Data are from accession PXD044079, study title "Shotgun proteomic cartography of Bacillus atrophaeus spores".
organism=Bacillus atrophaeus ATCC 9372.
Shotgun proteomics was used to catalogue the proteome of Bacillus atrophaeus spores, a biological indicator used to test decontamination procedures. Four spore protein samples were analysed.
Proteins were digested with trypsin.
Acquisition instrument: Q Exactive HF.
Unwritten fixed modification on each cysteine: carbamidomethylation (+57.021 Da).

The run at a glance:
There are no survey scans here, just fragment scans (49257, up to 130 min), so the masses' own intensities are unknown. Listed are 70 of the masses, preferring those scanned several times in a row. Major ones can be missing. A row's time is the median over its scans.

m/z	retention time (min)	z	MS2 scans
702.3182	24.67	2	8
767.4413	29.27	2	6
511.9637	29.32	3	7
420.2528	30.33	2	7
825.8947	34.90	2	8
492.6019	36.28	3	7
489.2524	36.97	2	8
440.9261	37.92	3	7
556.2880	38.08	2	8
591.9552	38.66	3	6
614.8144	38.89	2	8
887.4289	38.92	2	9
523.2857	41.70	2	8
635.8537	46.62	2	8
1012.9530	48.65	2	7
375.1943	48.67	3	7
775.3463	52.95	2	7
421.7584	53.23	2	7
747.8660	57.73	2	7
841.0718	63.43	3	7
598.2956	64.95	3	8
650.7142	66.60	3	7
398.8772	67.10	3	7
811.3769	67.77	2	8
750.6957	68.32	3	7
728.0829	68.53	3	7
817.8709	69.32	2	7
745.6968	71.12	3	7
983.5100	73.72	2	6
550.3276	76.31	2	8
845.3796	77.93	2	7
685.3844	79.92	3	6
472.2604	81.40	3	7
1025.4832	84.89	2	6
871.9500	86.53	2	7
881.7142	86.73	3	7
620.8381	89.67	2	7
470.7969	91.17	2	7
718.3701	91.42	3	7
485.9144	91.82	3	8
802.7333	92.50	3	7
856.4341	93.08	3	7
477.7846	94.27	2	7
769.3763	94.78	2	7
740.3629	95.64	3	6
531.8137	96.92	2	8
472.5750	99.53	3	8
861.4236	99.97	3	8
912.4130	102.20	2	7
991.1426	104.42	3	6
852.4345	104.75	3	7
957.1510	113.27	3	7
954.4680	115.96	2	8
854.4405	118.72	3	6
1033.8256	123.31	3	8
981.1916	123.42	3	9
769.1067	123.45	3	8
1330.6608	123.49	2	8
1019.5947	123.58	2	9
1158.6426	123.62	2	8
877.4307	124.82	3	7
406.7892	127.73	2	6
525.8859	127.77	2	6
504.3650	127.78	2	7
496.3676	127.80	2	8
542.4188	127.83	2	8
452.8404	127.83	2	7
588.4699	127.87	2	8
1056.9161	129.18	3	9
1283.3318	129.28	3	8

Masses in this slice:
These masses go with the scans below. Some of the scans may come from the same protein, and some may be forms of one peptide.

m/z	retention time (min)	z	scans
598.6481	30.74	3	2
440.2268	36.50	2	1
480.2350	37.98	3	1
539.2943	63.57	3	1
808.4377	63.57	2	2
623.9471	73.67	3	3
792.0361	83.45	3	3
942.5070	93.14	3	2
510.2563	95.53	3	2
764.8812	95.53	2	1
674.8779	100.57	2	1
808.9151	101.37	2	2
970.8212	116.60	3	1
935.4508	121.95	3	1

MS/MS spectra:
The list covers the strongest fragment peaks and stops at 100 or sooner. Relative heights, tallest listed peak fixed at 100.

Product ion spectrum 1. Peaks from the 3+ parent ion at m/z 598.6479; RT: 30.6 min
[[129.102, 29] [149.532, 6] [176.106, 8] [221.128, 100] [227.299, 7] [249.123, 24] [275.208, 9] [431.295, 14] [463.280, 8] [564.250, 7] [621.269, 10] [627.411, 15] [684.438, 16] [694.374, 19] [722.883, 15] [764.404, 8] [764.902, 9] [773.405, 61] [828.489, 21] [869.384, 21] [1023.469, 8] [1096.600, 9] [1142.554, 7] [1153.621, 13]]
Possible sequences:
  TFTGPHGGGGPGSGPVGVKK [0.99]
Protein: Probable glycine dehydrogenase (decarboxylating) subunit 2 (gcvPB, A0ABM5LYY3)
Fragment assignments:
129.10 y1-H2O
221.13 a2
249.12 b2
275.21 y2
431.30 y4
463.28 y10^2
627.41 y6
684.44 y7
694.37 y16^2
722.88 y17^2
764.40 y18-H2O^2
764.90 y18-NH3^2
773.41 y18^2
828.49 y9
869.38 b10
1023.47 b12
1096.60 y13
1153.62 y14

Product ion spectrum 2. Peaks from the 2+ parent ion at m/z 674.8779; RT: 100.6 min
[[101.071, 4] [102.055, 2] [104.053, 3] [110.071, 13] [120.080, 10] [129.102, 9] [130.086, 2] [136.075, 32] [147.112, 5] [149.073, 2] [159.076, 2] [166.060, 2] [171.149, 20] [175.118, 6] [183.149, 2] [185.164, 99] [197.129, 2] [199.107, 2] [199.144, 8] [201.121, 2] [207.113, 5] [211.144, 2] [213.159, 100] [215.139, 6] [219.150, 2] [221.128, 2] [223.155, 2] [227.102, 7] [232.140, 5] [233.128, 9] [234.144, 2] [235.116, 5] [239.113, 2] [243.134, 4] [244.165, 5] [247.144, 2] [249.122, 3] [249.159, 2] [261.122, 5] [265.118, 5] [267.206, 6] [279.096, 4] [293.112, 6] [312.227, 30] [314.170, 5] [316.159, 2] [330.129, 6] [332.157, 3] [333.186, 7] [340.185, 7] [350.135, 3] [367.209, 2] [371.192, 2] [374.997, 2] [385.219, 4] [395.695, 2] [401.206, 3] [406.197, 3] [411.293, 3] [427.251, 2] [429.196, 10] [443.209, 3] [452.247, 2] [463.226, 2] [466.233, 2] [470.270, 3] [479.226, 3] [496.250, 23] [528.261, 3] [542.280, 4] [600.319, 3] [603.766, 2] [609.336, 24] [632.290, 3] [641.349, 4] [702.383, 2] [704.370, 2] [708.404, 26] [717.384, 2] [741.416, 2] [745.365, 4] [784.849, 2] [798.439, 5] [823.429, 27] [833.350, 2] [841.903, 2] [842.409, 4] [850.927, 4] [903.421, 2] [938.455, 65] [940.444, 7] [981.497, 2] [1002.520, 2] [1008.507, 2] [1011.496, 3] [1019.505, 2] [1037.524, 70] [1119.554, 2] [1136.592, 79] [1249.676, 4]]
Possible sequences:
  VIVVDDVLYTGR [0.99]
Protein: Bifunctional protein PyrR (pyrR, A0ABM5LW33)
Fragment assignments:
136.08 imm(Y)
159.08 int TG
171.15 int VV-CO
175.12 y1
185.16 a2
199.14 int VV
213.16 b2
232.14 y2
265.12 int YT
312.23 b3
314.17 int VVD
316.16 y3-NH3
330.13 int VDD
333.19 y3
411.29 b4
427.25 int IVVD
429.20 int VVDD
443.21 int DDVL
479.23 y4-NH3
496.25 y4
609.34 y5
641.35 b6
708.40 y6
823.43 y7
938.46 y8
1019.51 y9-H2O
1037.52 y9
1136.59 y10
1249.68 y11

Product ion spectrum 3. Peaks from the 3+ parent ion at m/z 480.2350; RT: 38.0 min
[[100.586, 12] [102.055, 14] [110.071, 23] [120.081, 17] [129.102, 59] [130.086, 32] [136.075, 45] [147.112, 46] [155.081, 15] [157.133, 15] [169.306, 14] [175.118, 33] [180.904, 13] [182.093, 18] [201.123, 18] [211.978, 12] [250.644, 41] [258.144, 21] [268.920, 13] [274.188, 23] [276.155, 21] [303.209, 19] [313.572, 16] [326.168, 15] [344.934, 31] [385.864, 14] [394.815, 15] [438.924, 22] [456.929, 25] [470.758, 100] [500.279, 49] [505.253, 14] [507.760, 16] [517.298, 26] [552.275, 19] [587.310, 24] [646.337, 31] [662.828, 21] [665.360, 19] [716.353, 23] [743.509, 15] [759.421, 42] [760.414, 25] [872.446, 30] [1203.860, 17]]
Possible sequences:
  NSIDHGVESPEVR [0.99]
Protein: Chemotaxis protein CheA (BATR1942_06015, A0ABM5LWA0)
Fragment assignments:
102.06 imm(E)
110.07 imm(H)
175.12 y1
250.64 y4^2
274.19 y2
326.17 int PEV
500.28 y4
505.25 y9^2
587.31 y5
662.83 y12^2
716.35 y6
872.45 y8

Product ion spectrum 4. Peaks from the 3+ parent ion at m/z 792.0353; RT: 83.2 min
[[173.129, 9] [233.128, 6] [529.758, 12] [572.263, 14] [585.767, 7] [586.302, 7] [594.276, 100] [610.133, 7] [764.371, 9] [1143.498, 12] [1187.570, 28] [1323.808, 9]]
Possible sequences: not identified

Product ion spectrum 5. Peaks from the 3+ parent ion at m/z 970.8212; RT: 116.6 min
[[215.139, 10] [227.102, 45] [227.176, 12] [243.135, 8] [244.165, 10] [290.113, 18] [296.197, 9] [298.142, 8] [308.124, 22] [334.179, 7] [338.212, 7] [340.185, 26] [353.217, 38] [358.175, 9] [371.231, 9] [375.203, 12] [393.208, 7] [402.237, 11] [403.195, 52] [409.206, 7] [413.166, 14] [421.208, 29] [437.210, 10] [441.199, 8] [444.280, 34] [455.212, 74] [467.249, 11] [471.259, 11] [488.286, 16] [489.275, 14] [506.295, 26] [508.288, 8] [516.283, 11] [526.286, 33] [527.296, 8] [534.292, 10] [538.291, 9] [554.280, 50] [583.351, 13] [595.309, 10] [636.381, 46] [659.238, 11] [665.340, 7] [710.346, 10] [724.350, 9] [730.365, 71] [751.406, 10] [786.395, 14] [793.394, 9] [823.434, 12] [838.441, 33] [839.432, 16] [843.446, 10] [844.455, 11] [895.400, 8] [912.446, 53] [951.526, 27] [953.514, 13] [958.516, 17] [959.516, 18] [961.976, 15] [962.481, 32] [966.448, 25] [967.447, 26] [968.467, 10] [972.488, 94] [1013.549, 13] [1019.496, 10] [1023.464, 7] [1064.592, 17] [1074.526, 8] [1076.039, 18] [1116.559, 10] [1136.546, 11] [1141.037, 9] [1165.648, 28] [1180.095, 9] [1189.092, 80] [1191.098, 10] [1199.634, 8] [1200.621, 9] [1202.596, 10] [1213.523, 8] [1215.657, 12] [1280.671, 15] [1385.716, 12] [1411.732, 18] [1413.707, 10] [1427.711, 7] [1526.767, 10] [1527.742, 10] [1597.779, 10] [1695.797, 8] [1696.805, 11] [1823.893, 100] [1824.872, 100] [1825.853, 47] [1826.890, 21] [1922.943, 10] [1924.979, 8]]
Possible sequences:
  IGYSLPELDVPEADMDTLLSDGYIRK [0.99]
Protein: Probable glycine dehydrogenase (decarboxylating) subunit 2 (gcvPB, A0ABM5LYY3)
Fragment assignments:
290.11 int GYS-H2O
298.14 int PEA
308.12 int GYS
334.18 b3
340.19 int LPE
403.20 b4-H2O
413.17 int PEAD
421.21 b4
441.20 int DVPE
455.21 int PELD
506.30 a5
516.28 b5-H2O
534.29 b5
554.28 int PELDV
636.38 y5
659.24 int PEADMD
751.41 y6
838.44 y7
912.45 y16^2
951.53 y8
961.98 y17^2
962.48 y17^2 isotope
1019.50 y18^2
1064.59 y9
1076.04 y19^2
1165.65 y10
1180.10 y21-H2O^2
1189.09 y21^2
1280.67 y11
1411.73 y12
1526.77 y13
1597.78 y14
1823.89 y16
1922.94 y17

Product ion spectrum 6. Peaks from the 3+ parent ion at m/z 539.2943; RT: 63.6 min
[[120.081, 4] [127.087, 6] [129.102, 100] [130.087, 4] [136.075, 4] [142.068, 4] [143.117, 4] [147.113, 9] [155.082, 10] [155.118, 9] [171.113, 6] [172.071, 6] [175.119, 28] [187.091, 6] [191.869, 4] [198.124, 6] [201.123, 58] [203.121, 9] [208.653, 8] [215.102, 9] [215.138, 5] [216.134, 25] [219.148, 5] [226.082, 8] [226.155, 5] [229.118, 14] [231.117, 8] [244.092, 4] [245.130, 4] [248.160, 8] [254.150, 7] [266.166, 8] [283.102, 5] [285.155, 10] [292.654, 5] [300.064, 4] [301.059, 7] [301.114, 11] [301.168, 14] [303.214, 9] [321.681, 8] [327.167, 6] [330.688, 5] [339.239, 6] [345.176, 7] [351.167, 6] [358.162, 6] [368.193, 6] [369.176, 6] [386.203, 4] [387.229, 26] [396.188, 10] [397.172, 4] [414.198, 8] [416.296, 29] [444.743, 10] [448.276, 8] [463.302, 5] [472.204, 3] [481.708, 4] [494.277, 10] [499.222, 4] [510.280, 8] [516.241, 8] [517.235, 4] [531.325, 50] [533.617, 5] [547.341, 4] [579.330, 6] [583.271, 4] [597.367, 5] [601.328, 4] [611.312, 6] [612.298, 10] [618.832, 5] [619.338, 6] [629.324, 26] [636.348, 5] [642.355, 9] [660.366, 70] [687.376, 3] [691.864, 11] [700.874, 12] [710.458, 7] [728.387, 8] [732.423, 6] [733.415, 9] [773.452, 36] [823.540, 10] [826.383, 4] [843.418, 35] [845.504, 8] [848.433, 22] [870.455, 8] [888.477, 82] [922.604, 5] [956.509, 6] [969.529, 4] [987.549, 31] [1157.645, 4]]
Possible sequences:
  SKENGLVDLEDLKR [0.99]
Protein: Probable glycine dehydrogenase (decarboxylating) subunit 2 (gcvPB, A0ABM5LYY3)
Fragment assignments:
143.12 int GL-CO
171.11 int GL
172.07 int NG
175.12 y1
198.12 b2-H2O
201.12 int DL-CO
208.65 y3^2
215.10 int VD
216.13 b2
226.08 int EN-H2O
229.12 int DL
244.09 int EN
266.17 y4^2
283.10 int ENG-H2O
285.16 int NGL
301.11 int ENG
303.21 y2
321.68 y5-H2O^2
327.17 b3-H2O
330.69 y5^2
345.18 b3
358.16 int DLE
387.23 y6^2
414.20 int ENGL
416.30 y3
444.74 y7^2
494.28 y8^2
510.28 y13^3
516.24 b5
531.33 y4
533.62 precursor-NH3^3
579.33 y10^2
601.33 a6
611.31 b6-H2O
612.30 b6-NH3
629.32 b6
636.35 y11^2
642.36 y5-H2O
660.37 y5
691.86 y12-H2O^2
700.87 y12^2
728.39 b7
773.45 y6
843.42 b8
888.48 y7
956.51 b9
969.53 y8-H2O
987.55 y8
1157.65 y10

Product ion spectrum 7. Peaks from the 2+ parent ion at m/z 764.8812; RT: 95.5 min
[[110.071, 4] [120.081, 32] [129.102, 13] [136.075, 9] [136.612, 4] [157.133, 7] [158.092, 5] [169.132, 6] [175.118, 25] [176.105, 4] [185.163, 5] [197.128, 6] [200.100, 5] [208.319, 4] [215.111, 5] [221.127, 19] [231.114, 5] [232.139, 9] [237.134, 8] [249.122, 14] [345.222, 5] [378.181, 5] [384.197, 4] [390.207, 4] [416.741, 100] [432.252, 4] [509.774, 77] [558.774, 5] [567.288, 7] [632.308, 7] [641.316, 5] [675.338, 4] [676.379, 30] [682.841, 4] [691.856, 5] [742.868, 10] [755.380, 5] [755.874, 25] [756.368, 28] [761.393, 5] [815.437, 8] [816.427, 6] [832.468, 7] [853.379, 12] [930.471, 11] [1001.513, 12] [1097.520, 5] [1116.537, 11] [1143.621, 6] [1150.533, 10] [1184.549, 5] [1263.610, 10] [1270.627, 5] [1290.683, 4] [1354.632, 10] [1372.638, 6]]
Possible sequences:
  FTFDADRPFSIGR [0.99]
Protein: Probable glycine dehydrogenase (decarboxylating) subunit 2 (gcvPB, A0ABM5LYY3)
Fragment assignments:
120.08 imm(F)
158.09 y1-NH3
175.12 y1
215.11 y2-NH3
221.13 a2
231.11 b2-H2O
232.14 y2
249.12 b2
345.22 y3
378.18 b3-H2O
416.74 y7^2
432.25 y4
509.77 y9^2
558.77 y10-NH3^2
567.29 y10^2
632.31 y11-NH3^2
676.38 y6
682.84 y12-NH3^2
755.87 precursor-H2O^2
756.37 precursor-NH3^2
815.44 y7-NH3
832.47 y7
853.38 b7
930.47 y8-NH3
1001.51 y9-NH3
1097.52 b9
1116.54 y10-NH3
1184.55 b10
1263.61 y11-NH3
1354.63 b12

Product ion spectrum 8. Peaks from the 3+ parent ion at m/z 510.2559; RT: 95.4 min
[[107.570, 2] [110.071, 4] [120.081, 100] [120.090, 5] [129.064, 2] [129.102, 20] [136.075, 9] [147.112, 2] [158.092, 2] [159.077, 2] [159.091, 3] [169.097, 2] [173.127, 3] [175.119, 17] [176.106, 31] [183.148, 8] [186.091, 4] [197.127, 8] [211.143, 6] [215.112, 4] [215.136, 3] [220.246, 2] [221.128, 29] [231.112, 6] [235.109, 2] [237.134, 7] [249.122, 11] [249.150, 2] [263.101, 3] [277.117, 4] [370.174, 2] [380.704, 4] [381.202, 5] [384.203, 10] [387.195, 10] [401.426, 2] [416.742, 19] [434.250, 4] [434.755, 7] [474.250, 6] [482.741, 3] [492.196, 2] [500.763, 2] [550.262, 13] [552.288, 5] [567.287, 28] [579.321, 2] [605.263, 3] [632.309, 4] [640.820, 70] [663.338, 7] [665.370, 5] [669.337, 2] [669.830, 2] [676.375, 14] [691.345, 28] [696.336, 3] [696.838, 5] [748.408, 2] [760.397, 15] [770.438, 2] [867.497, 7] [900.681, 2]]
The same neutral mass as scan 7, in a different charge state and at about the same time. Recurring here: scan 7's b2, y1, y6, y7^2 and y10^2.
Possible sequences:
  FTFDADRPFSIGR [0.99]
Protein: Probable glycine dehydrogenase (decarboxylating) subunit 2 (gcvPB, A0ABM5LYY3)
Fragment assignments:
120.08 imm(F)
158.09 y1-NH3
175.12 y1
215.11 y2-NH3
221.13 a2
231.11 b2-H2O
235.11 int FS
249.12 b2
263.10 int FD
416.74 y7^2
474.25 y8^2
500.76 y9-H2O^2
567.29 y10^2
579.32 y5
632.31 y11-NH3^2
640.82 y11^2
676.38 y6
691.35 y12^2
Likely interfering peptide: VHFPALTPLYPDR, 3+, precursor 509.28. Ions: b2 237.13, b3 384.20, y3 387.20, y4 550.26, b5 552.29, b6 665.37, y6 760.40

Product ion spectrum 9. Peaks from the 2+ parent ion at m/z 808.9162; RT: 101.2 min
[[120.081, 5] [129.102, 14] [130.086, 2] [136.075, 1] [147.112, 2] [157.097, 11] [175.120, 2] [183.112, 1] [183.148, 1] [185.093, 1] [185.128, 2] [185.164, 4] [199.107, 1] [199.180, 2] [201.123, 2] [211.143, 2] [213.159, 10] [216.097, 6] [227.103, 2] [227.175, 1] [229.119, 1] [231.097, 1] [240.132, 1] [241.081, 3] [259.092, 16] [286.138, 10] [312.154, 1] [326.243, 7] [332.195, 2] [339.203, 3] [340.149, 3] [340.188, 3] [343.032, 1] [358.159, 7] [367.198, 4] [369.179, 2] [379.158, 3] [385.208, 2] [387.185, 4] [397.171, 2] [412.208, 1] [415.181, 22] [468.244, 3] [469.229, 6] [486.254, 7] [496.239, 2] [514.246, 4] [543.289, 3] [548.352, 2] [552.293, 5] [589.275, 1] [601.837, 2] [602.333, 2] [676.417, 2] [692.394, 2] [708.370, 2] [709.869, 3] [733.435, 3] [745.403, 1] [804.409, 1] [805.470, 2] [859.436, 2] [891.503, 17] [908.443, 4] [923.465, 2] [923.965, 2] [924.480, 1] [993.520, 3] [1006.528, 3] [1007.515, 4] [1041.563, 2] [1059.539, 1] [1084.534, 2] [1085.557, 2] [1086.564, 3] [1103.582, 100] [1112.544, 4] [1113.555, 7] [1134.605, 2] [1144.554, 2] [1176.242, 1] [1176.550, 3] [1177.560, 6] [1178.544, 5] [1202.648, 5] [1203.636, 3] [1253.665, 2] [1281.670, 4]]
Possible sequences:
  GVEEVPDGTGGAFLLR [0.99]
Protein: YerI (BATR1942_00855, A0ABN3ZAE1)
Fragment assignments:
120.08 imm(F)
129.10 a2
157.10 b2
175.12 y1
199.18 int LL-CO
201.12 int VE-CO
216.10 int GTG
227.18 int LL
229.12 int VE
231.10 int EE-CO
241.08 int EE-H2O
259.09 int EE
286.14 b3
312.15 int VPD
340.15 int VEE-H2O
358.16 int VEE
369.18 int VPDG
387.19 a4
397.17 b4-H2O
415.18 b4
486.25 a5
496.24 b5-H2O
514.25 b5
543.29 y11-H2O^2
548.35 y4
552.29 y11^2
676.42 y6
733.44 y7
891.50 y9
1006.53 y10
1086.56 y11-NH3
1103.58 y11
1202.65 y12
Likely interfering peptide: RIQFFLSQNFHVAEQFTGQK, 3+, precursor 809.08. Ions: y1 147.11, y3 332.20, y6 708.37, b6 805.47, y8 908.44, y9 1007.52, b9 1134.61, b10 1281.67

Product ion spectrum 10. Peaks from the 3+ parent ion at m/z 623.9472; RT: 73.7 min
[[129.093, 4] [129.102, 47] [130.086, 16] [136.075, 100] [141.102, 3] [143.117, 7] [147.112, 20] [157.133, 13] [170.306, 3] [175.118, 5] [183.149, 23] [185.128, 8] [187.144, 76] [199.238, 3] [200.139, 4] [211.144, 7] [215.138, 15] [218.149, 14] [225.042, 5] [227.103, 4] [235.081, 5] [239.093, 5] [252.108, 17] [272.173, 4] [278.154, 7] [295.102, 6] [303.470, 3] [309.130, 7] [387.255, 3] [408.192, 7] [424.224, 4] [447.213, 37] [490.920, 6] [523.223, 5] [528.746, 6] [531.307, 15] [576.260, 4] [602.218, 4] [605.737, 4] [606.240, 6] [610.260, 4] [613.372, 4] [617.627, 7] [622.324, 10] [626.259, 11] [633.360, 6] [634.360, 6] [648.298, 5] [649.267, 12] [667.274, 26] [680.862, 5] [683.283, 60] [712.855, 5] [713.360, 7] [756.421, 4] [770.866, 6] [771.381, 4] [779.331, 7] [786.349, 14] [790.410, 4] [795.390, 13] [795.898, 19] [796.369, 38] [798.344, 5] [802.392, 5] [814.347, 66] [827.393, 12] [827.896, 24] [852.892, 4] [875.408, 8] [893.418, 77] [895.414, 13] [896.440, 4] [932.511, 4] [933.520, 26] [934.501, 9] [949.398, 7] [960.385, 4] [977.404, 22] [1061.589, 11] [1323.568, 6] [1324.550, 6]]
Possible sequences:
  NHGVDSGFYPLGSCTMK [0.99]
Protein: Probable glycine dehydrogenase (decarboxylating) subunit 2 (gcvPB, A0ABM5LYY3)
Fragment assignments:
129.10 y1-H2O
130.09 y1-NH3
136.08 imm(Y)
147.11 y1
183.15 int PL-CO
211.14 int PL
235.08 b2-NH3
252.11 b2
278.15 y2
309.13 b3
408.19 b4
447.21 y8^2
523.22 b5
528.75 y9^2
610.26 b6
626.26 y5
649.27 b7-H2O
667.27 b7
683.28 y6
779.33 y7-NH3
786.35 a8
796.37 y7
814.35 b8
875.41 y8-H2O
893.42 y8
960.39 b9-NH3
977.40 b9

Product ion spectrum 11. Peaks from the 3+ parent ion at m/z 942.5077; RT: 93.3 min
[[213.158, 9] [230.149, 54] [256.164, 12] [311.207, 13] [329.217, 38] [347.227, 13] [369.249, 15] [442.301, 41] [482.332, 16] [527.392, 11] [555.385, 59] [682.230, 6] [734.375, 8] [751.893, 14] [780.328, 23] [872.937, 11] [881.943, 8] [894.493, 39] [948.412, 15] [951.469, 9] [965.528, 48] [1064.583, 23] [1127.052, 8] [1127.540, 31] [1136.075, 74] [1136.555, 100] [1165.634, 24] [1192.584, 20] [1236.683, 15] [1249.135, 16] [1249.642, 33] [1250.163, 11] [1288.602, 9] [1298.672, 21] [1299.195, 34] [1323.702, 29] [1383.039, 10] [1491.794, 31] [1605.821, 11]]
Possible sequences:
  TKVIIPDSAHGTNPASATVAGFETITVK [0.90]
Protein: Probable glycine dehydrogenase (decarboxylating) subunit 2 (gcvPB, A0ABM5LYY3)
Fragment assignments:
213.16 int VI
230.15 b2
311.21 b3-H2O
329.22 b3
347.23 y3
442.30 b4
527.39 a5
555.39 b5
751.89 b15^2
872.94 b18-NH3^2
894.49 y8
965.53 y9
1064.58 y10
1127.05 y23-H2O^2
1127.54 y23-NH3^2
1136.08 y23^2
1165.63 y11
1192.58 y24^2
1236.68 y12
1249.14 y25^2
1249.64 y25^2 isotope
1298.67 y26^2
1323.70 y13
1491.79 y15
1605.82 y16

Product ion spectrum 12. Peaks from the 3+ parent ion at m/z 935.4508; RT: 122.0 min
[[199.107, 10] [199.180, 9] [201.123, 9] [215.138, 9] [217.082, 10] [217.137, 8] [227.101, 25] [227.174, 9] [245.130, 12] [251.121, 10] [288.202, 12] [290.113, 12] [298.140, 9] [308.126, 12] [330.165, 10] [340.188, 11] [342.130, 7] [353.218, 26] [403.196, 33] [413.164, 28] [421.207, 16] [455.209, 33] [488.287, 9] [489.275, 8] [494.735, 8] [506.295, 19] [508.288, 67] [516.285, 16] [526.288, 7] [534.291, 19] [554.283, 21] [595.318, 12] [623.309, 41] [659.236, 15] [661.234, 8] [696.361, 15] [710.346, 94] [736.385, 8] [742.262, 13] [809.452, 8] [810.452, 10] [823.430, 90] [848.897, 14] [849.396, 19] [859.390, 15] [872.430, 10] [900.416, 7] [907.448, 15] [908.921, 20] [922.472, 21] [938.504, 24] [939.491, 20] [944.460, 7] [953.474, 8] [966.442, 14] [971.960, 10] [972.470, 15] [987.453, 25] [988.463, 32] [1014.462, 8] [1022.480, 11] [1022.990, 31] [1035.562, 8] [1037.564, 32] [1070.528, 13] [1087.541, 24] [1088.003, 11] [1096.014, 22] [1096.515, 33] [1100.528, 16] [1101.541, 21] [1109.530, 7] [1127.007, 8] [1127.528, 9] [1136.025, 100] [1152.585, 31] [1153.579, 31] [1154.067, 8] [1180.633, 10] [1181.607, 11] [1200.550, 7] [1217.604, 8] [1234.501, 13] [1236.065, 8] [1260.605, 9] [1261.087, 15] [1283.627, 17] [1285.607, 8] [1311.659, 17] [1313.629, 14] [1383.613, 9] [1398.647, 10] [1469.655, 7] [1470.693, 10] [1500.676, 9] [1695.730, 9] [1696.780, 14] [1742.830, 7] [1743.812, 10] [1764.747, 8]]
Against scan 5, this peptide measures about 106.11 Da lighter. Recurring here: scan 5's b4 and b5. Shifted by that mass, divided by the ion's charge: that scan's y16^2 to 859.39 (y15^2 here), y17^2 to 908.92 (y16^2 here), y18^2 to 966.44 (y17^2 here), y19^2 to 1022.99 (y18^2 here), y21^2 to 1136.03 (y20^2 here).
Possible sequences:
  IGYSLPELDVPEADMDTLLSDGYIR plus a sodium ion in place of a proton (+21.982 Da), site not determined [0.90]
Protein: Probable glycine dehydrogenase (decarboxylating) subunit 2 (gcvPB, A0ABM5LYY3)
Fragment assignments:
199.11 int PE-CO
199.18 int LL-CO
201.12 int SL
215.14 int TL
217.08 int DT
227.10 int PE
227.17 int LL
288.20 y2
290.11 int GYS-H2O
308.13 int GYS
330.17 int DTL
340.19 int LPE
403.20 b4-H2O
421.21 b4
455.21 int PELD
506.30 a5
508.29 y4
516.29 b5-H2O
534.29 b5
554.28 int PELDV
623.31 y5
710.35 y6
823.43 y7
859.39 y15^2
900.42 y16-NH3^2
908.92 y16^2
966.44 y17^2
1014.46 y18-NH3^2
1022.99 y18^2
1037.56 y9
1127.01 y20-H2O^2
1136.03 y20^2
1152.59 y10
1153.58 y10 isotope
1236.07 y22^2
1283.63 y11
1398.65 y12

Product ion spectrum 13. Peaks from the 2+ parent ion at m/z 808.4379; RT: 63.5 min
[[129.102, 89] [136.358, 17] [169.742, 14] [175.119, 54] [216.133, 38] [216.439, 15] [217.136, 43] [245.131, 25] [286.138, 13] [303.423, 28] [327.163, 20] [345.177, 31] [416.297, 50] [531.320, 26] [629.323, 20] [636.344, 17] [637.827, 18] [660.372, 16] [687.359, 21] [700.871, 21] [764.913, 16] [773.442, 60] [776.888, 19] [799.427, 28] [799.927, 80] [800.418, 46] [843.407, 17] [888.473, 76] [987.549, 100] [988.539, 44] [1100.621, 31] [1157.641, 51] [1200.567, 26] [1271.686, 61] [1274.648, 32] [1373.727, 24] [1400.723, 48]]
The same neutral mass as scan 6, at another charge and at about the same time. The peaks in common include that scan's y4, y5, y6, y7, y8, y10, y11^2 and y12^2.
Possible sequences:
  SKENGLVDLEDLKR [0.99]
Protein: Probable glycine dehydrogenase (decarboxylating) subunit 2 (gcvPB, A0ABM5LYY3)
Fragment assignments:
175.12 y1
216.13 b2
327.16 b3-H2O
345.18 b3
416.30 y3
531.32 y4
629.32 b6
636.34 y11^2
660.37 y5
700.87 y12^2
764.91 y13^2
773.44 y6
799.43 precursor-H2O^2
799.93 precursor-NH3^2
843.41 b8
888.47 y7
987.55 y8
1100.62 y9
1157.64 y10
1200.57 b11
1271.69 y11
1400.72 y12

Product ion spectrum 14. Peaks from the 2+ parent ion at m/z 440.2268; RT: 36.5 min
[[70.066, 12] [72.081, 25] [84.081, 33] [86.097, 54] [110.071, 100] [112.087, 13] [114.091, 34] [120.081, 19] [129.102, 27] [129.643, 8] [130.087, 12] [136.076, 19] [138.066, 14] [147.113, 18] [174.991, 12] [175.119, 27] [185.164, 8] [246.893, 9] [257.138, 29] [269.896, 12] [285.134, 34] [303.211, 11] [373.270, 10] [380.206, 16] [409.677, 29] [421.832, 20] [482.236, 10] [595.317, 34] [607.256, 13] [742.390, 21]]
Possible sequences:
  HFLSGYR [0.99]
Protein: YerI (BATR1942_00855, A0ABN3ZAE1)
Fragment assignments:
86.10 imm(L/I)
110.07 imm(H)
112.09 imm(R-NH3)
120.08 imm(F)
136.08 imm(Y)
175.12 y1
257.14 a2
285.13 b2
380.21 b3-H2O
482.24 y4
595.32 y5
742.39 y6

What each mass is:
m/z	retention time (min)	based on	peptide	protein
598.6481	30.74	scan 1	TFTGPHGGGGPGSGPVGVKK	gcvPB
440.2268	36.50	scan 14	HFLSGYR	YerI (A0ABN3ZAE1)
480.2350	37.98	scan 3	NSIDHGVESPEVR	Chemotaxis protein CheA (A0ABM5LWA0)
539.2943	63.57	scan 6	SKENGLVDLEDLKR	gcvPB
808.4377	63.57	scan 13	SKENGLVDLEDLKR	gcvPB
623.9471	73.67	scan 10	NHGVDSGFYPLGSCTMK	gcvPB
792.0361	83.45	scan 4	not assigned	-
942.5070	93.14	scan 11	TKVIIPDSAHGTNPASATVAGFETITVK	gcvPB
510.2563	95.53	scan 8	FTFDADRPFSIGR	gcvPB
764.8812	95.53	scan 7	FTFDADRPFSIGR	gcvPB
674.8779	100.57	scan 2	VIVVDDVLYTGR	pyrR
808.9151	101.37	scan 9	GVEEVPDGTGGAFLLR	YerI (A0ABN3ZAE1)
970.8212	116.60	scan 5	IGYSLPELDVPEADMDTLLSDGYIRK	gcvPB
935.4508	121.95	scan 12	IGYSLPELDVPEADMDTLLSDGYIR plus a sodium ion in place of a proton (+21.982 Da), site not determined	gcvPB

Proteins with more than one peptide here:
- Scans 1, 5, 6, 7, 8, 10, 11, 12 and 13: 7 peptides of Probable glycine dehydrogenase (decarboxylating) subunit 2 (gcvPB, A0ABM5LYY3). These scans cover residues 18-43, 67-83, 164-205, 274-293 and 311-323 of its 491 residues.
- Scans 9 and 14: 2 peptides of YerI (BATR1942_00855, A0ABN3ZAE1). These scans cover residues 92-107 and 260-266 of its 333 residues.